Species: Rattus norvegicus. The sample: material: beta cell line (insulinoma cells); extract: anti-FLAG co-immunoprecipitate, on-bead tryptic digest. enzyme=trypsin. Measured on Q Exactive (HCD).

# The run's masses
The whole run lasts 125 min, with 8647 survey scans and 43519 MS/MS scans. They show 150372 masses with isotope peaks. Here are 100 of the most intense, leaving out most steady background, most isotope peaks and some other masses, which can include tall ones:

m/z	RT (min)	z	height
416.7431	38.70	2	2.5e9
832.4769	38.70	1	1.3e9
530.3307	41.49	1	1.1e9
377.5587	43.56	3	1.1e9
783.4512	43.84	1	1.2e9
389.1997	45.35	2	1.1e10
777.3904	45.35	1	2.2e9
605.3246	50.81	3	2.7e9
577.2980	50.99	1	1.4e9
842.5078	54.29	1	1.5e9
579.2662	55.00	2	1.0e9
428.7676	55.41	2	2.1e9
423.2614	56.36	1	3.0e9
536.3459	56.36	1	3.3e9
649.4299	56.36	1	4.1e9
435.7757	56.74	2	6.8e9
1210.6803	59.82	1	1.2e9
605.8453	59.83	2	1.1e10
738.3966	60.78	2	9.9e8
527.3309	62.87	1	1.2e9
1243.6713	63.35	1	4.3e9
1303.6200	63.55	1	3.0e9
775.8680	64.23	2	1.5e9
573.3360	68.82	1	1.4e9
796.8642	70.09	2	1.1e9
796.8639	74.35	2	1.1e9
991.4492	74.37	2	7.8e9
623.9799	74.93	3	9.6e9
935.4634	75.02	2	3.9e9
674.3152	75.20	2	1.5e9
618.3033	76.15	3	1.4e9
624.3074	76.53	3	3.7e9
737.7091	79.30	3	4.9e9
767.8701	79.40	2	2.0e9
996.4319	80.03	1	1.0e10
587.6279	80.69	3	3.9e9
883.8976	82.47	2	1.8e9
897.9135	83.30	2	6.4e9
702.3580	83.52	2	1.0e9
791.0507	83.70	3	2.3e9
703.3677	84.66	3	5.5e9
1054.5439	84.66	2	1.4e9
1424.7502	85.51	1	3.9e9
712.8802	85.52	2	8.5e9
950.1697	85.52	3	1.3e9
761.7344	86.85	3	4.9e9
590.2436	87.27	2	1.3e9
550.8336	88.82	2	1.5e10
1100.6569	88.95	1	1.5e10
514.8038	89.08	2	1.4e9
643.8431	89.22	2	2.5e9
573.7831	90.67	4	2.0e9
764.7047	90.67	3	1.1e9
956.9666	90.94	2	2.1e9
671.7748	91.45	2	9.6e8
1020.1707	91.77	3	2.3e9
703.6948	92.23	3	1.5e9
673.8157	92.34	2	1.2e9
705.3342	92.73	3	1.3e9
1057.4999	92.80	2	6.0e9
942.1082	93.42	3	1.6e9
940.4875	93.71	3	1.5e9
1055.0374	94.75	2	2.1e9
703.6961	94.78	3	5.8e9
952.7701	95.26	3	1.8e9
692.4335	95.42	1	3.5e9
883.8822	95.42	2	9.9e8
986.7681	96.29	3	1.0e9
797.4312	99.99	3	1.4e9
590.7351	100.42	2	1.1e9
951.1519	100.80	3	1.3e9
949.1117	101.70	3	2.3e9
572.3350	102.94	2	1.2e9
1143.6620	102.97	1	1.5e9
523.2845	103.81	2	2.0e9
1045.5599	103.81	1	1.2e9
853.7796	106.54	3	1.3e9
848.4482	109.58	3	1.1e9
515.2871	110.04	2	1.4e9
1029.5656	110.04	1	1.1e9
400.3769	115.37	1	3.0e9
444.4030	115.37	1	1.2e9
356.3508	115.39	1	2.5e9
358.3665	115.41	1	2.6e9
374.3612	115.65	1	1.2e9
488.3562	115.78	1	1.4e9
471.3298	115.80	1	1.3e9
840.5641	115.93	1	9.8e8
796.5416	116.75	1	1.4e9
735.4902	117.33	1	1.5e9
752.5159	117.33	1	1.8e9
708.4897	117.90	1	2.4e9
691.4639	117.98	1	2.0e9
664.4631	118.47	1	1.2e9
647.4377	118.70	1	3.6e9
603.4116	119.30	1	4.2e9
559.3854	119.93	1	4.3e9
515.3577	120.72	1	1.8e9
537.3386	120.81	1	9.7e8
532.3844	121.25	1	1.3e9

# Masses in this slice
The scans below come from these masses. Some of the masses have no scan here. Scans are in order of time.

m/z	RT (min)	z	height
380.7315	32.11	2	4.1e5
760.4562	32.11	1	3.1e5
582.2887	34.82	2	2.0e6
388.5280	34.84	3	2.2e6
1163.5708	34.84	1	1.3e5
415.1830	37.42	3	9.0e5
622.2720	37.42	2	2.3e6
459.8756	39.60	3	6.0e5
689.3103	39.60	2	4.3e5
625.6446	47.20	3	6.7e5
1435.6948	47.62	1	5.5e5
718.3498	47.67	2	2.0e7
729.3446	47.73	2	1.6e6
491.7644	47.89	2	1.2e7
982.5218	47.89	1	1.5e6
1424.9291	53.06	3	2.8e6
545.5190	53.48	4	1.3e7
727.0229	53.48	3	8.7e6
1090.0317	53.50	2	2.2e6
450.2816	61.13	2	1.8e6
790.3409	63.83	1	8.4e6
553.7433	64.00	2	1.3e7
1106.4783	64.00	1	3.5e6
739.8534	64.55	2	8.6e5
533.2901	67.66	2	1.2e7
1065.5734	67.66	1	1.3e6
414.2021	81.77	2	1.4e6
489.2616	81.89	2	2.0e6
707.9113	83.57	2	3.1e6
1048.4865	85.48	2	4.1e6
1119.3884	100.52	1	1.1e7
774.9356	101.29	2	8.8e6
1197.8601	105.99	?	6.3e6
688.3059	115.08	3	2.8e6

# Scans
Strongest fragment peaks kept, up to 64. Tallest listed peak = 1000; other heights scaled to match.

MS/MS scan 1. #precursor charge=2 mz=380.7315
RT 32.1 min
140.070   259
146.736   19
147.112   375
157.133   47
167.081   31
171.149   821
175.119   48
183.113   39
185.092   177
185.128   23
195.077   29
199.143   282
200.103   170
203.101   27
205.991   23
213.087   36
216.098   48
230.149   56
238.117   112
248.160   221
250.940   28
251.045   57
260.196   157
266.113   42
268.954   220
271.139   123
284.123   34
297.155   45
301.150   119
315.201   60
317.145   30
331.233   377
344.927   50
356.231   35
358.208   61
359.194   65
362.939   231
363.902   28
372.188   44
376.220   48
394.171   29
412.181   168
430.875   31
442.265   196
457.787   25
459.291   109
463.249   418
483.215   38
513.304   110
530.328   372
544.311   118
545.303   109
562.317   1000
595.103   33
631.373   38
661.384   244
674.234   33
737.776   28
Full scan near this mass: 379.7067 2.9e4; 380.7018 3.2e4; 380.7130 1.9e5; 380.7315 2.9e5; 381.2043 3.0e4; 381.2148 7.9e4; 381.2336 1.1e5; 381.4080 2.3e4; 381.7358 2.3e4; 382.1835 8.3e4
Assignments: {"147.112": "y1 +K", "248.160": "y2 +T", "376.220": "y3 +Q", "463.249": "y4 +S", "562.317": "y5 +V", "661.384": "y6 +V", "199.143": "b2 +VV", "513.304": "b5 +VSQ", "230.149": "y2-18", "358.208": "y3-18", "359.194": "y3-17", "544.311": "y5-18", "171.149": "a2", "216.098": "SQ internal", "317.145": "SQT internal"}
Candidates, best first:
1. VVVSQTK - 0.99

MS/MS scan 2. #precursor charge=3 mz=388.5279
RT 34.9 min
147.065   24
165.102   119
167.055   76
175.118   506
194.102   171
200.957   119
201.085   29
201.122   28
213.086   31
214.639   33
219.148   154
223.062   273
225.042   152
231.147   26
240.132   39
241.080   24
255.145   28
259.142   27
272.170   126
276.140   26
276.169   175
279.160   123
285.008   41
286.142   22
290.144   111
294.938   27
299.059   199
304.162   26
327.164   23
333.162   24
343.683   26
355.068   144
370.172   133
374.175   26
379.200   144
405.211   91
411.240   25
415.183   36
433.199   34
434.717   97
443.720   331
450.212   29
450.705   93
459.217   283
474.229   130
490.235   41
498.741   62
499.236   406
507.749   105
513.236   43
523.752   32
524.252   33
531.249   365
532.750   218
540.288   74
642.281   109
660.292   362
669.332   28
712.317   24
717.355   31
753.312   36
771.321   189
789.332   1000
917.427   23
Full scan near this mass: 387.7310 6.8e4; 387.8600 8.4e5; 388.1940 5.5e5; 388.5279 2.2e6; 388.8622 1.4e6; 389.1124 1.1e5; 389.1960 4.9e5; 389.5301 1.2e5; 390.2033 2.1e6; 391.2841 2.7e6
Assignments: {"175.118": "y1 +R", "290.144": "y2 +D", "194.102": "y3^2 +P", "474.229": "y4 +S", "531.249": "y5 +G", "660.292": "y6 +E", "789.332": "y7 +E", "917.427": "y8 +K", "459.217": "y8^2", "532.750": "y9^2 +F", "370.172": "y3-17", "513.236": "y5-18", "642.281": "y6-18", "771.321": "y7-18", "450.212": "y8-18^2", "450.705": "y8-17^2", "219.148": "a2", "213.086": "PD internal", "276.169": "FK internal", "405.211": "FKE internal"}
Candidates, best first:
1. VFKEEGSPDR - 0.99

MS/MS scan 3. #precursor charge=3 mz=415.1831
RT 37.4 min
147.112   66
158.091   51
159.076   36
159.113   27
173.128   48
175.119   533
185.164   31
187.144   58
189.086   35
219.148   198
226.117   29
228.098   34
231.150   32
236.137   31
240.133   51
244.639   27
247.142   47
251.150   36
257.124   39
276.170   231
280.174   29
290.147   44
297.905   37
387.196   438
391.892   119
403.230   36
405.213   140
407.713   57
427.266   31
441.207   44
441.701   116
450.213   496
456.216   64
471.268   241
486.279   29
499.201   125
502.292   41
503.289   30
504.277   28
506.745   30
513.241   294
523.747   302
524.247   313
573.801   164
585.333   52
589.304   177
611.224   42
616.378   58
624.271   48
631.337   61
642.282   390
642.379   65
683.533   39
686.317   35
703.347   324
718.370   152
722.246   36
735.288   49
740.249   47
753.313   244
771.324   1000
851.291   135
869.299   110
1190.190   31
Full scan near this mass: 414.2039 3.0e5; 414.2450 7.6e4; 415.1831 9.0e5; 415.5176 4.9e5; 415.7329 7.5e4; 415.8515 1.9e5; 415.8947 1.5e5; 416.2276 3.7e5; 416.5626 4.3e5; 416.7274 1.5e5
Against scan 2, this peptide measures about 79.97 Da heavier. The peaks in common include that scan's y1 and y2. Shifted by that mass, divided by the ion's charge: scan 2's y5 to 611.224, y6 to 740.249, y7 to 869.299, y8^2 to 499.201.
Assignments: {"175.119": "y1 +R", "290.147": "y2 +D", "387.196": "y3 +P", "611.224": "y5 +GS(+79.97)", "740.249": "y6 +E", "869.299": "y7 +E", "499.201": "y8^2 +K", "247.142": "b2 +VF", "504.277": "b4 +KE", "158.091": "y1-17", "456.216": "y4-98", "513.241": "y5-98", "257.124": "y5-98^2", "642.282": "y6-98", "722.246": "y6-18", "771.324": "y7-98", "851.291": "y7-18", "450.213": "y8-98^2", "523.747": "y9-98^2", "486.279": "b4-18", "219.148": "a2", "276.170": "FK internal", "405.213": "FKE internal", "524.247": "y9-98^2 13C"}
Candidates, best first:
1. VFKEEGS(+79.97)PDR - 0.98

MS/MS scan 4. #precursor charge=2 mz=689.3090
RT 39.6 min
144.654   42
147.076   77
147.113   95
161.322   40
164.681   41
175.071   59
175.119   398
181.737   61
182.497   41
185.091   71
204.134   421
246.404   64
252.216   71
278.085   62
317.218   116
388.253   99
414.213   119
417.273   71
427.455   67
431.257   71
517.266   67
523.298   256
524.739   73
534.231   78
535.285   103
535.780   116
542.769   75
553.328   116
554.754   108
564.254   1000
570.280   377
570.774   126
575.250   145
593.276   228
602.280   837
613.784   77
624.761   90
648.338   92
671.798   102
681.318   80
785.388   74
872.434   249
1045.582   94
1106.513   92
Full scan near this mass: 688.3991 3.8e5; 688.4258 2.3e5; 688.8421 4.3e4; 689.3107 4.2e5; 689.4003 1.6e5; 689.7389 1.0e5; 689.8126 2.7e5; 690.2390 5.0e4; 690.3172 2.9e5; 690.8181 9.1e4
Assignments: {"147.113": "y1 +K", "204.134": "y2 +G", "317.218": "y3 +L", "388.253": "y4 +A", "648.338": "y6 +ME", "785.388": "y7 +H", "872.434": "y8 +S", "1106.513": "y10 +SM(+15.99)", "602.280": "y11^2 +P", "175.071": "b2 +SS", "570.280": "y11-64^2", "593.276": "y11-18^2", "147.076": "a2"}
Candidates, best first:
1. SSPSM(+15.99)SHMEALGK - 0.99

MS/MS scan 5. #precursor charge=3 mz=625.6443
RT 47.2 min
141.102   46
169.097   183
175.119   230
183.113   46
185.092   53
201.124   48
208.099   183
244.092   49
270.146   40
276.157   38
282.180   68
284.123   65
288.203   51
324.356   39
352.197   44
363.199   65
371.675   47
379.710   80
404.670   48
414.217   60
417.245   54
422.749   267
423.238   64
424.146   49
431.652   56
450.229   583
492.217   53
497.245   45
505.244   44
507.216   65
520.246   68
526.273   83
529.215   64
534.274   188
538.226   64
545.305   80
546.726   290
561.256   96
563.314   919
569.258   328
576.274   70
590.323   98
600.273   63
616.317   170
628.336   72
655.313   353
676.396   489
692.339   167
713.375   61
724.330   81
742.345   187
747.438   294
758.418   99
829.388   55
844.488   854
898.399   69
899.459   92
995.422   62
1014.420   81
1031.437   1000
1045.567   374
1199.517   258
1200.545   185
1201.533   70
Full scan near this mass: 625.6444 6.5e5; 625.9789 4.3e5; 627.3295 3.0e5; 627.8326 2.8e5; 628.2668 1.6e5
Assignments: {"175.119": "y1 +R", "363.199": "y3 +TS", "450.229": "y4 +S", "563.314": "y5 +L", "676.396": "y6 +I", "747.438": "y7 +A", "844.488": "y8 +P", "422.749": "y8^2", "526.273": "b5", "655.313": "b6 +E", "742.345": "b7 +S", "371.675": "b7^2", "829.388": "b8 +S", "1031.437": "b10 +SD", "1199.517": "b12 +PA", "600.273": "b12^2", "545.305": "y5-18", "724.330": "b7-18", "898.399": "b9-18", "1014.420": "b10-17", "507.216": "b10-18^2", "141.102": "PA-28 internal", "169.097": "PA internal", "183.113": "LS-18 internal", "185.092": "PS internal", "201.124": "LS internal", "282.180": "PAI internal", "284.123": "DPA internal"}
Candidates, best first:
1. RPSNAESSSDPAILSTSR - 0.99

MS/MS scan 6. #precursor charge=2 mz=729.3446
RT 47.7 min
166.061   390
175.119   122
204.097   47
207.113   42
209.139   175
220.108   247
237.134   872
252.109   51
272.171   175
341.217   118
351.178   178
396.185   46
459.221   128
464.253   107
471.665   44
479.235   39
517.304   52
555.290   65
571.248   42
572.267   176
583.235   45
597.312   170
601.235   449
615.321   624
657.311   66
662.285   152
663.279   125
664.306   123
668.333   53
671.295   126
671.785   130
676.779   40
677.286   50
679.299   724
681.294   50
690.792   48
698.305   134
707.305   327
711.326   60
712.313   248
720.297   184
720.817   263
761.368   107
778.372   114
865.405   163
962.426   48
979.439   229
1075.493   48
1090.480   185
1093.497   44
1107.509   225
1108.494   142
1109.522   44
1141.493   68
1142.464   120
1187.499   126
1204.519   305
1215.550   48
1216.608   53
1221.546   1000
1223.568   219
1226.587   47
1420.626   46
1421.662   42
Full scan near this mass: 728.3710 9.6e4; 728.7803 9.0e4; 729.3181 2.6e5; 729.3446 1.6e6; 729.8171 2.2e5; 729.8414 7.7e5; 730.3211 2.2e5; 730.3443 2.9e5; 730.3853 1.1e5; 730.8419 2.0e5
Assignments: {"204.097": "y2 +GQ", "679.299": "y7", "778.372": "y8 +V", "865.405": "y9 +S", "979.439": "y10 +N", "1107.509": "y11 +Q", "1221.546": "y12 +N", "237.134": "b2 +VH", "351.178": "b3 +N", "479.235": "b4 +Q", "1141.493": "b11", "571.248": "b11^2", "662.285": "y7-17", "962.426": "y10-17", "1090.480": "y11-17", "1204.519": "y12-17", "671.295": "y13-17^2", "663.279": "b6-17", "761.368": "b7-18", "209.139": "a2", "720.817": "precursor-17^2", "252.109": "HN internal"}
Candidates, best first:
1. VHNQNSVPGEGLGQ, carrying a sodium ion in place of a proton (+21.982 Da) at an undetermined site - 0.90

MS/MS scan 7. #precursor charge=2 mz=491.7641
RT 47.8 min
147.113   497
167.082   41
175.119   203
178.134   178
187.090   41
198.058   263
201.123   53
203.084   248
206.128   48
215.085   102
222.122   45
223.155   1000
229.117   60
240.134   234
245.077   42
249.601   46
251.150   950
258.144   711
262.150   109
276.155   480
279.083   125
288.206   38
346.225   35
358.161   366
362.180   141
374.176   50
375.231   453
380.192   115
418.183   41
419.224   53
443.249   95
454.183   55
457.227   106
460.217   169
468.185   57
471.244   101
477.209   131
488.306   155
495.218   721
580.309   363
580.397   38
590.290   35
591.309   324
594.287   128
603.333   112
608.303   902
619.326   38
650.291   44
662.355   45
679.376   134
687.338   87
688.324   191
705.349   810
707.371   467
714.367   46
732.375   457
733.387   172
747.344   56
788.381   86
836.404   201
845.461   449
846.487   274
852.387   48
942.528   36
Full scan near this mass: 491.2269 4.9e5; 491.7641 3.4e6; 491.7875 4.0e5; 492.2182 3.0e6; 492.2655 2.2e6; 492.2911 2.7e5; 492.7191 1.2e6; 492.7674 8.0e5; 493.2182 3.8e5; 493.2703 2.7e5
Assignments: {"147.113": "y1 +K", "276.155": "y2 +E", "488.306": "y4 +LV", "603.333": "y5 +D", "732.375": "y6 +E", "845.461": "y7 +L", "251.150": "b2 +HL", "380.192": "b3 +E", "495.218": "b4 +D", "608.303": "b5 +L", "707.371": "b6 +V", "258.144": "y2-18", "714.367": "y6-18", "362.180": "b3-18", "477.209": "b4-18", "590.290": "b5-18", "223.155": "a2", "580.309": "a5", "679.376": "a6", "201.123": "DL-28 internal", "229.117": "DL internal", "245.077": "ED internal", "358.161": "LED internal", "457.227": "EDLV internal", "471.244": "LEDL internal"}
Candidates, best first:
1. HLEDLVEK - 0.99

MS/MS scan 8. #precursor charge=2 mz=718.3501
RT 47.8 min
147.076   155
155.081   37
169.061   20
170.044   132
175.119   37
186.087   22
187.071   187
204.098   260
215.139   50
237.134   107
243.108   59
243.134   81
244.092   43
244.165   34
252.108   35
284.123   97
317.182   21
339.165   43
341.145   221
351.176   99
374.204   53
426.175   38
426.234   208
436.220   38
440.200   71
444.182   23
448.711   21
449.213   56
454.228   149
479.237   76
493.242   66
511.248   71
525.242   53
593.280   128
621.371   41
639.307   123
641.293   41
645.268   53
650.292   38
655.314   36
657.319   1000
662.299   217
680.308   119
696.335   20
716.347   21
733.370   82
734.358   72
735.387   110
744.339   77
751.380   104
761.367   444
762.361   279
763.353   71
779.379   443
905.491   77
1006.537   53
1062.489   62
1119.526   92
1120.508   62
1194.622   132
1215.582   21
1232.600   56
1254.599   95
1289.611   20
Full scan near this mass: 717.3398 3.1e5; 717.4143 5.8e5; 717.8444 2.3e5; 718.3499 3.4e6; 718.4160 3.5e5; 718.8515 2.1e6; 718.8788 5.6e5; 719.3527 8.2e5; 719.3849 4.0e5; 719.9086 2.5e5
Against scan 6, this peptide measures about 21.99 Da lighter. The peaks in common include scan 6's b2, b3, b4 and y2. Moved by the same mass: that scan's b11 to 1119.526, y7 to 657.319.
Assignments: {"147.076": "y1 +Q", "204.098": "y2 +G", "317.182": "y3 +L", "374.204": "y4 +G", "657.319": "y7 +PGE", "237.134": "b2 +VH", "351.176": "b3 +N", "479.237": "b4 +Q", "593.280": "b5 +N", "680.308": "b6 +S", "779.379": "b7 +V", "1062.489": "b10 +PGE", "1119.526": "b11 +G", "1232.600": "b12 +L", "1289.611": "b13 +G", "186.087": "y2-18", "187.071": "y2-17", "639.307": "y7-18", "662.299": "b6-18", "761.367": "b7-18", "762.361": "b7-17", "1215.582": "b12-17", "751.380": "a7", "155.081": "PG internal", "243.108": "NQ internal", "244.092": "GEG internal", "252.108": "HN internal", "284.123": "PGE internal", "341.145": "PGEG internal", "444.182": "NQNS internal", "454.228": "PGEGL internal", "511.248": "PGEGLG internal"}
Candidates, best first:
1. VHNQNSVPGEGLGQ - 0.99

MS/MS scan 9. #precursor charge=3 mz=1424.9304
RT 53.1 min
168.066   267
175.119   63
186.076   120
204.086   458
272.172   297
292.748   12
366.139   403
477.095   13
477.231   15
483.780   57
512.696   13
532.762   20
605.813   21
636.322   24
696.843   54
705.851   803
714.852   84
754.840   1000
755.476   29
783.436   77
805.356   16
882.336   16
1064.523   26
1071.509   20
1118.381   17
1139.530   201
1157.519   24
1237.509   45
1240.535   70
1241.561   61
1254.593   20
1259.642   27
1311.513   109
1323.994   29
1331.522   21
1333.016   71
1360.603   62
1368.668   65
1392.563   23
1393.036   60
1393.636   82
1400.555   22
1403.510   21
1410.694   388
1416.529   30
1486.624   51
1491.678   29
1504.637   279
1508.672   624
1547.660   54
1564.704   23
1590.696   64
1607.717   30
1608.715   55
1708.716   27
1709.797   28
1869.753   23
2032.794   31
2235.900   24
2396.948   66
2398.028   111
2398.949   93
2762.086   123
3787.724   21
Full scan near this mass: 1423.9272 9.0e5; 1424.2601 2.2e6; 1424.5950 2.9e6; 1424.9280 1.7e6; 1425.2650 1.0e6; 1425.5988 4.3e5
Assignments: no ion series assigned
Candidates, best first: no reliable match

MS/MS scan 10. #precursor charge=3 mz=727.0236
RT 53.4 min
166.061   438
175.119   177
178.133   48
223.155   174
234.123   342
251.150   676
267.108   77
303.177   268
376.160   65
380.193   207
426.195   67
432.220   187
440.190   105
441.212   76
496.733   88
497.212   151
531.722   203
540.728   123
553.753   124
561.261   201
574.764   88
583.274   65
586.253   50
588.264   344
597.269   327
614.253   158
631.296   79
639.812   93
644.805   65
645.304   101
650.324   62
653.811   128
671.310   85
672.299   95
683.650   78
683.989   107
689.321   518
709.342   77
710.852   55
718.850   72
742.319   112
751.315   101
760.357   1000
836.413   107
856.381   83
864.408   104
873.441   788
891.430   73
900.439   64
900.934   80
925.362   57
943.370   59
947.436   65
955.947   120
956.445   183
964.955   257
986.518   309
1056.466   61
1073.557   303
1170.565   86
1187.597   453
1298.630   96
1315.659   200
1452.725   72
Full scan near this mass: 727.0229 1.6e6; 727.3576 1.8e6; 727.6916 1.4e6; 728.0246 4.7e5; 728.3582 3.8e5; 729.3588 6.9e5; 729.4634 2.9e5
Assignments: {"175.119": "y1 +R", "303.177": "y2 +Q", "432.220": "y3 +E", "561.261": "y4 +E", "689.321": "y5 +Q", "760.357": "y6 +A", "873.441": "y7 +L", "986.518": "y8 +L", "1073.557": "y9 +S", "1187.597": "y10 +N", "1315.659": "y11 +Q", "1452.725": "y12 +H", "900.439": "y15^2 +EFA", "964.955": "y16^2 +E", "251.150": "b2 +IH", "380.193": "b3 +E", "496.733": "b8^2", "553.753": "b9^2 +N", "597.269": "b10^2 +S", "653.811": "b11^2 +L", "671.310": "y5-18", "672.299": "y5-17", "1170.565": "y10-17", "1298.630": "y11-17", "891.430": "y15-18^2", "955.947": "y16-18^2", "956.445": "y16-17^2", "588.264": "b10-18^2", "644.805": "b11-18^2", "645.304": "b11-17^2", "223.155": "a2", "267.108": "HE internal", "900.934": "y15^2 13C"}
Candidates, best first:
1. IHEEFAHQNSLLAQEEQR - 0.99

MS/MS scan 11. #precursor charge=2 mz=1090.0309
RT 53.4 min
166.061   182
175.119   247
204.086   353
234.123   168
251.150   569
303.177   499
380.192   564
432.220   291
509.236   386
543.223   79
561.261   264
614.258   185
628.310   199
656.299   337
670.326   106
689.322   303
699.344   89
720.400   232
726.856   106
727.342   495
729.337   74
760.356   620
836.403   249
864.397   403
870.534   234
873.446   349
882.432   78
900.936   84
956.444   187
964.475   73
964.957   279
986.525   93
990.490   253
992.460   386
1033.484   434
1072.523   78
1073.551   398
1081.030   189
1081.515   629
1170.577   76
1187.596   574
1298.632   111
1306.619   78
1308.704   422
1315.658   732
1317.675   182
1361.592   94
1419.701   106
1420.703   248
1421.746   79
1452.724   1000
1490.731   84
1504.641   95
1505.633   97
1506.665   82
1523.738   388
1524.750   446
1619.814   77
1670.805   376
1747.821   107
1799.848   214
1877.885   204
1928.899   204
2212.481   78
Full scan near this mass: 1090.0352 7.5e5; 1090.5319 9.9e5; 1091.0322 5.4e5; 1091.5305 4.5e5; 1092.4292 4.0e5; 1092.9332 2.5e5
The same neutral mass as scan 10, at another charge and at about the same time. The peaks in common include scan 10's y6, y7, y8, y9, y10, y11, y12 and y16^2.
Assignments: {"175.119": "y1 +R", "303.177": "y2 +Q", "432.220": "y3 +E", "561.261": "y4 +E", "689.322": "y5 +Q", "760.356": "y6 +A", "873.446": "y7 +L", "986.525": "y8 +L", "1073.551": "y9 +S", "1187.596": "y10 +N", "1315.658": "y11 +Q", "1452.724": "y12 +H", "726.856": "y12^2", "1523.738": "y13 +A", "1670.805": "y14 +F", "1799.848": "y15 +E", "1928.899": "y16 +E", "964.957": "y16^2", "1033.484": "y17^2 +H", "251.150": "b2 +IH", "380.192": "b3 +E", "509.236": "b4 +E", "656.299": "b5 +F", "727.342": "b6 +A", "864.397": "b7 +H", "992.460": "b8 +Q", "1306.619": "b11 +NSL", "1419.701": "b12 +L", "1490.731": "b13 +A", "1747.821": "b15 +QE", "1170.577": "y10-17", "1298.632": "y11-17", "956.444": "y16-17^2", "628.310": "a5", "699.344": "a6", "836.403": "a7", "1081.030": "precursor-18^2", "1081.515": "precursor-17^2", "1524.750": "y13 13C"}
Candidates, best first:
1. IHEEFAHQNSLLAQEEQR - 0.99

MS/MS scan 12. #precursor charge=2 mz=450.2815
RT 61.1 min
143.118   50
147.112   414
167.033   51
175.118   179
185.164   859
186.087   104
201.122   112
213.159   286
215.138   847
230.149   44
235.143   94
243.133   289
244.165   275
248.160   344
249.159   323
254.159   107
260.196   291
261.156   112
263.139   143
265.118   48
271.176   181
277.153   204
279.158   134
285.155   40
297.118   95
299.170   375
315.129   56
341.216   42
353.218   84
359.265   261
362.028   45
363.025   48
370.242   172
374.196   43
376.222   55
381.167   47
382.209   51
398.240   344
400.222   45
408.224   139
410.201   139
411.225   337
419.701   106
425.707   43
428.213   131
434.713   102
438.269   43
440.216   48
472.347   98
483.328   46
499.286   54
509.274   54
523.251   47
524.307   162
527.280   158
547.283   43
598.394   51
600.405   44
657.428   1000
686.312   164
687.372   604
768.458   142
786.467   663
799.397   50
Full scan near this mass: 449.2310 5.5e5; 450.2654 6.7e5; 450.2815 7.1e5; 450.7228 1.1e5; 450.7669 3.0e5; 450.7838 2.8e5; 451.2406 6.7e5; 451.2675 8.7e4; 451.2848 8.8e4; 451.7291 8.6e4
Assignments: {"147.112": "y1 +K", "260.196": "y2 +L", "359.265": "y3 +V", "472.347": "y4 +L", "600.405": "y6 +GA", "657.428": "y7 +G", "786.467": "y8 +E", "243.133": "b2 +IE", "428.213": "b5 +GGA", "768.458": "y8-18", "410.201": "b5-18", "215.138": "a2", "186.087": "GGA internal", "299.170": "GGAL internal", "315.129": "EGGA internal", "341.216": "GALV internal"}
Candidates, best first:
1. IEGGALVLK - 0.99

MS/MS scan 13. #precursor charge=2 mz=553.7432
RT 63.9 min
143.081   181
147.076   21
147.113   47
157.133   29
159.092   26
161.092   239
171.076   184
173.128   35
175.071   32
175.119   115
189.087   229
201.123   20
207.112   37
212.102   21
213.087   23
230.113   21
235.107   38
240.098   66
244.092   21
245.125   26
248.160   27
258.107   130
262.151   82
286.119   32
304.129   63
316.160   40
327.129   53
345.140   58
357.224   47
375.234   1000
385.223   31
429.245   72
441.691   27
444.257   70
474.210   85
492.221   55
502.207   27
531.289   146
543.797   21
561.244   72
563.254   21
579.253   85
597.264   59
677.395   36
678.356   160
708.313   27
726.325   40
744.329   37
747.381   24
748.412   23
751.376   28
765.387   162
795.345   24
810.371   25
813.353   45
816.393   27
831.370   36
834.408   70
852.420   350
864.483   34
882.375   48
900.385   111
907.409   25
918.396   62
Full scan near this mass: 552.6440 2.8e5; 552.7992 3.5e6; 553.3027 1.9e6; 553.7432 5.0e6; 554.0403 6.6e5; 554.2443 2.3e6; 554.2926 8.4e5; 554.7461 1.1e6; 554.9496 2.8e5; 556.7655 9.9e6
Assignments: {"175.119": "y1 +R", "262.151": "y2 +S", "375.234": "y3 +L", "597.264": "y5 +SC(+31.99)", "744.329": "y6 +F", "831.370": "y7 +S", "918.396": "y8 +S", "189.087": "b2 +ST", "245.125": "y2-17", "357.224": "y3-18", "492.221": "y4-18", "579.253": "y5-18", "726.325": "y6-18", "813.353": "y7-18", "900.385": "y8-18", "171.076": "b2-18", "258.107": "b3-18", "345.140": "b4-18", "161.092": "a2", "147.076": "SS-28 internal", "173.128": "LS-28 internal", "175.071": "SS internal", "201.123": "LS internal", "207.112": "SF-28 internal", "235.107": "SF internal"}
Candidates, best first:
1. STSSFSC(+31.99)LSR - 0.85

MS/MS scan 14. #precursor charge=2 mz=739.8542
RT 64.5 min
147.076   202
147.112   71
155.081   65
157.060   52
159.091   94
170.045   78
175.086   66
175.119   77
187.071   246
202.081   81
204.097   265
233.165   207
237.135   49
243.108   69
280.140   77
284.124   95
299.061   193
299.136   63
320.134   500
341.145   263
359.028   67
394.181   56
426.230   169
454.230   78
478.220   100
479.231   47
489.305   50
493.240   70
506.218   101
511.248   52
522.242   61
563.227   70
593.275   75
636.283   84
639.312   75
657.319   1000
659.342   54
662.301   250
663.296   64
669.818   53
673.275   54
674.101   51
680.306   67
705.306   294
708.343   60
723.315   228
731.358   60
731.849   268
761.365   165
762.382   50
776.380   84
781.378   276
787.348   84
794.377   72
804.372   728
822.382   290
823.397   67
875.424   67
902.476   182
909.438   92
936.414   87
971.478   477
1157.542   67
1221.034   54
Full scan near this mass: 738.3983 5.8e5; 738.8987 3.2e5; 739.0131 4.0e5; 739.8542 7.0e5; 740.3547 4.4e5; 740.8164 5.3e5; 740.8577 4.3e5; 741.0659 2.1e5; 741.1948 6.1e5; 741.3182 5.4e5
Compared with scan 8, this peptide measures about 43.01 Da heavier. The peaks in common include that scan's y1, y2 and y7. Moved by the same mass: that scan's b2 to 280.140, b3 to 394.181, b4 to 522.242, b5 to 636.283, b6 to 723.315.
Assignments: {"147.076": "y1 +Q", "204.097": "y2 +G", "657.319": "y7", "280.140": "b2 +(+43.01)-VH", "394.181": "b3 +N", "522.242": "b4 +Q", "636.283": "b5 +N", "723.315": "b6 +S", "822.382": "b7 +V", "187.071": "y2-17", "639.312": "y7-18", "705.306": "b6-18", "804.372": "b7-18", "284.124": "PGE internal", "341.145": "PGEG internal", "454.230": "PGEGL internal", "511.248": "PGEGLG internal"}
Candidates, best first:
1. (+43.01)-VHNQNSVPGEGLGQ - 0.90

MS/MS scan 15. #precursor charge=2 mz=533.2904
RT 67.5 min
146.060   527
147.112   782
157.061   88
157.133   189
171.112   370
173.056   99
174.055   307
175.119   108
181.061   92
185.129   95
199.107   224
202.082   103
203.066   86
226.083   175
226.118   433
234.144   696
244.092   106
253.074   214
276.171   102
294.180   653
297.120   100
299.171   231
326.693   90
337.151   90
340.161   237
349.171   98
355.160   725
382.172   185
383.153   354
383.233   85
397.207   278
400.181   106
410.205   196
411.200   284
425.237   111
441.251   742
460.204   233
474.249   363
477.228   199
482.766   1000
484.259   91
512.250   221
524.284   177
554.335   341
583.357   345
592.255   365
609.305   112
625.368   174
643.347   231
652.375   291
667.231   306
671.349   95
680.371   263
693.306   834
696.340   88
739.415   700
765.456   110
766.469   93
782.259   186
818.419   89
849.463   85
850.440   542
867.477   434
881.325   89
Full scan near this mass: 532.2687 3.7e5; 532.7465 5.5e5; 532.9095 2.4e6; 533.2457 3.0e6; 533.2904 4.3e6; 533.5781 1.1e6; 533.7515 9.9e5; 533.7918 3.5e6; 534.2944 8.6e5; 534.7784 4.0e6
Assignments: {"147.112": "y1 +K", "294.180": "y2 +F", "441.251": "y3 +F", "554.335": "y4 +I", "625.368": "y5 +A", "739.415": "y6 +N", "867.477": "y7 +Q", "482.766": "y8^2 +P", "199.107": "b2 +TP", "512.250": "b5 +QNA", "276.171": "y2-18", "850.440": "y7-17", "474.249": "y8-17^2", "171.112": "a2", "299.171": "a3", "524.284": "precursor-18^2", "340.161": "PQN internal", "411.200": "PQNA internal", "671.349": "PQNAIF internal"}
Candidates, best first:
1. TPQNAIFFK - 0.99

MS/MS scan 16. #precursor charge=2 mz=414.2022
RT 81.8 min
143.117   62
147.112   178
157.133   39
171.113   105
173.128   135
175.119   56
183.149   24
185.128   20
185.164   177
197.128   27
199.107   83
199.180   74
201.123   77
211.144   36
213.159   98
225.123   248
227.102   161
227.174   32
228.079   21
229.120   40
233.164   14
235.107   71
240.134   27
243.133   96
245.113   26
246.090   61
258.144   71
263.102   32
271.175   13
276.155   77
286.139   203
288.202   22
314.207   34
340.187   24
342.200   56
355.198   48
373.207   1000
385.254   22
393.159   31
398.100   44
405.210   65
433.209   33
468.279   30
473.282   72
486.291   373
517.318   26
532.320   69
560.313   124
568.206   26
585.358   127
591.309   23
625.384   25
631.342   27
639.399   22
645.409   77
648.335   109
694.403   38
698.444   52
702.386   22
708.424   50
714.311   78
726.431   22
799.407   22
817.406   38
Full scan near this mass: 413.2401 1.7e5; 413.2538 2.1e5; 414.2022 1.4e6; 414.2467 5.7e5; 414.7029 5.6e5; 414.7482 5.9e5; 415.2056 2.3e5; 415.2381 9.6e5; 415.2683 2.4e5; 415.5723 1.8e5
Assignments: no ion series assigned
Candidates, best first: unknown

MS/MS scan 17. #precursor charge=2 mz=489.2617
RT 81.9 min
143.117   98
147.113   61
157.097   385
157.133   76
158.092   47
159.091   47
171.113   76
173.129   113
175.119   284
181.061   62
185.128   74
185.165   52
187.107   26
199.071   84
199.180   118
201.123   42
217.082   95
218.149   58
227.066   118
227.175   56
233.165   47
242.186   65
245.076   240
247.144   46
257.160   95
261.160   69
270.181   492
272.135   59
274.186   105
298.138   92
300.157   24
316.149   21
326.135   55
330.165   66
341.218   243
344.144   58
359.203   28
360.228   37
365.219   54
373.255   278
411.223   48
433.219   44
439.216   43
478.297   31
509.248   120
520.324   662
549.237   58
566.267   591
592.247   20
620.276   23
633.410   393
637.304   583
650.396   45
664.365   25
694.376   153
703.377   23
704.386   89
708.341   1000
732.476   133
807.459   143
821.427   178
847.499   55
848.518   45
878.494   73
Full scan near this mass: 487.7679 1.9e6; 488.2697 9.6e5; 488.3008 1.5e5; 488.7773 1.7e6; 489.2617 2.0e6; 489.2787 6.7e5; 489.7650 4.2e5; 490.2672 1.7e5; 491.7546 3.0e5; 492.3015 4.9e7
Assignments: {"175.119": "y1 +R", "509.248": "y4 +GYN", "566.267": "y5 +G", "637.304": "y6 +A", "708.341": "y7 +A", "821.427": "y8 +I", "157.097": "b1 +(+43.01)-L", "270.181": "b2 +I", "341.218": "b3 +A", "158.092": "y1-17", "272.135": "y2-17", "549.237": "y5-17", "620.276": "y6-17", "242.186": "a2", "157.133": "IA-28 internal", "185.128": "IA internal"}
Candidates, best first:
1. (+43.01)-LIAAGGYNR - 0.90

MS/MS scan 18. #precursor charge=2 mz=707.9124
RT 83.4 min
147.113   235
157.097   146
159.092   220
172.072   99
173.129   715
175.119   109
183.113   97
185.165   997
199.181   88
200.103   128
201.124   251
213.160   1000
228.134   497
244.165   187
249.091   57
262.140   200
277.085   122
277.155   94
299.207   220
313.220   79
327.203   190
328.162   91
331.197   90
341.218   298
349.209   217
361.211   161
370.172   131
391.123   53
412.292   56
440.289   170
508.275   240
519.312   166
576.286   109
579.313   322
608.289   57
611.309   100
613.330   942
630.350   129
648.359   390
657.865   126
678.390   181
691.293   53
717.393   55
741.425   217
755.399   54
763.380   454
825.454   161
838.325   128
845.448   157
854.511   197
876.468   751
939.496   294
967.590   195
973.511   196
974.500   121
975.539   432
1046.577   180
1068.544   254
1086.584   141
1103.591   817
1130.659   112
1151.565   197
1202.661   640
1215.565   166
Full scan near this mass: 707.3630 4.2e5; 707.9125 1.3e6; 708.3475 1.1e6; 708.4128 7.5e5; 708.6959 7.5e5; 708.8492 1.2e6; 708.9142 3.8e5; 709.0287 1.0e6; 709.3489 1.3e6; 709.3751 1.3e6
Assignments: {"147.113": "y1 +K", "349.209": "y3 +TT", "519.312": "y5 +GL", "648.359": "y6 +E", "763.380": "y7 +D", "876.468": "y8 +I", "975.539": "y9 +V", "1046.577": "y10 +A", "1103.591": "y11 +G", "1202.661": "y12 +V", "213.160": "b2 +LV", "440.289": "b5 +VGA", "331.197": "y3-18", "630.350": "y6-18", "1086.584": "y11-17", "185.165": "a2", "412.292": "a5", "157.097": "VG internal", "228.134": "VGA internal", "327.203": "VVGA internal", "341.218": "GAVI internal"}
Candidates, best first:
1. LVVGAVIDEGLTTK - 0.99

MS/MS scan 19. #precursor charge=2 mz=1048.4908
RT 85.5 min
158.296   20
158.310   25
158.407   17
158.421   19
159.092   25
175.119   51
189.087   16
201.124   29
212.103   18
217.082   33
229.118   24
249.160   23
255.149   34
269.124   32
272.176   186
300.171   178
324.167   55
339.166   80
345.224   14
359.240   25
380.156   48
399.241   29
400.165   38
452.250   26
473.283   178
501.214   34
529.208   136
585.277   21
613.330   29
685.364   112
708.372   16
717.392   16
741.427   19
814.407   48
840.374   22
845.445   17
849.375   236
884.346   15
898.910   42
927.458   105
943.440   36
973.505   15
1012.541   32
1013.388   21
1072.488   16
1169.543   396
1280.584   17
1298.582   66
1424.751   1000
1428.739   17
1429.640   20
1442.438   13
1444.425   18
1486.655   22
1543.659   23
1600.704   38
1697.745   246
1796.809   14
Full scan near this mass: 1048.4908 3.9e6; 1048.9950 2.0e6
Assignments: {"175.119": "y1 +R", "345.224": "y3 +AV", "473.283": "y5 +GA", "685.364": "y7 +PD", "814.407": "y8 +E", "943.440": "y9 +E", "1072.488": "y10 +E", "1169.543": "y11 +P", "585.277": "y11^2", "1298.582": "y12 +E", "1429.640": "y13 +M", "1486.655": "y14 +G", "1543.659": "y15 +G", "1600.704": "y16 +G", "1697.745": "y17 +P", "849.375": "y17^2", "1796.809": "y18 +V", "898.910": "y18^2", "300.171": "b2 +WI", "399.241": "b3 +V", "1280.584": "y12-18", "840.374": "y17-18^2", "272.176": "a2", "212.103": "PGG internal", "269.124": "PGGG internal", "400.165": "PGGGM internal", "529.208": "PGGGME internal", "159.092": "imm W"}
Candidates, best first:
1. WIVPGGGMEPEEEPDGAAVR - 0.99

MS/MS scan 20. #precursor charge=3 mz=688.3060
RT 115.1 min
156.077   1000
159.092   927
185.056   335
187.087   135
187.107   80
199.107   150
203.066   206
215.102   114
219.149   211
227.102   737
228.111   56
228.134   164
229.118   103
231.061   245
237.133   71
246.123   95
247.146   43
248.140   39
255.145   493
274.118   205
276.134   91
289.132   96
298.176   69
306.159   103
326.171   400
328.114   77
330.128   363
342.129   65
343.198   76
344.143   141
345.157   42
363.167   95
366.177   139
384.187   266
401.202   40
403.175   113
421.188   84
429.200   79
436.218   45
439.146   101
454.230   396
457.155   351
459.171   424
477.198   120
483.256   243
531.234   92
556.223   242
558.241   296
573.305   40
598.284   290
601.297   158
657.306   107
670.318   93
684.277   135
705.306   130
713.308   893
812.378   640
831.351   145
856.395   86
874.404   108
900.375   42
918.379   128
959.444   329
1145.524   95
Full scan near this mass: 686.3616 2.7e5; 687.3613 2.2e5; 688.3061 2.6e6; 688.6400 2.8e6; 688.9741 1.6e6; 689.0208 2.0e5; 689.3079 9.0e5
Assignments: no ion series assigned
Candidates, best first: none found

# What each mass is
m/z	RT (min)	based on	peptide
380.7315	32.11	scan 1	VVVSQTK
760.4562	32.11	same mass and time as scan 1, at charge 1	VVVSQTK
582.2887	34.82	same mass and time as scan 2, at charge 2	VFKEEGSPDR
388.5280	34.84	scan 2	VFKEEGSPDR
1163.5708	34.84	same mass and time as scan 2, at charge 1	VFKEEGSPDR
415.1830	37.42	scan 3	VFKEEGS(+79.97)PDR
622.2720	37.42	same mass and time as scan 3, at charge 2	VFKEEGS(+79.97)PDR
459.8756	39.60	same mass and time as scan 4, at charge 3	SSPSM(+15.99)SHMEALGK
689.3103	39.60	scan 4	SSPSM(+15.99)SHMEALGK
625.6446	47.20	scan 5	RPSNAESSSDPAILSTSR
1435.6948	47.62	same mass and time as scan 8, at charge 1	VHNQNSVPGEGLGQ
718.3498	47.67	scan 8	VHNQNSVPGEGLGQ
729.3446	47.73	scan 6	VHNQNSVPGEGLGQ and a sodium ion in place of a proton (+21.982 Da), position not fixed by the fragments
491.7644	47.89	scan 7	HLEDLVEK
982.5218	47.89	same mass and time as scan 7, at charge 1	HLEDLVEK
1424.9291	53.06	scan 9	not assigned
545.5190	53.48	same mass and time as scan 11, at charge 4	IHEEFAHQNSLLAQEEQR
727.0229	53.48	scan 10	IHEEFAHQNSLLAQEEQR
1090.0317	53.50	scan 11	IHEEFAHQNSLLAQEEQR
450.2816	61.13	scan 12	IEGGALVLK
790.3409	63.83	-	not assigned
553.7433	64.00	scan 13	STSSFSC(+31.99)LSR
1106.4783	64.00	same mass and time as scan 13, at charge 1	STSSFSC(+31.99)LSR
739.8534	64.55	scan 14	(+43.01)-VHNQNSVPGEGLGQ
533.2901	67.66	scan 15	TPQNAIFFK
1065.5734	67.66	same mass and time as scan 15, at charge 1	TPQNAIFFK
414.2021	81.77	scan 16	not assigned
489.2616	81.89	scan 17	(+43.01)-LIAAGGYNR
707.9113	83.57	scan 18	LVVGAVIDEGLTTK
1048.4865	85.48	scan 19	WIVPGGGMEPEEEPDGAAVR
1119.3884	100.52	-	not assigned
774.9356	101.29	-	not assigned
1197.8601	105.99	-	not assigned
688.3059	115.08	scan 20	not assigned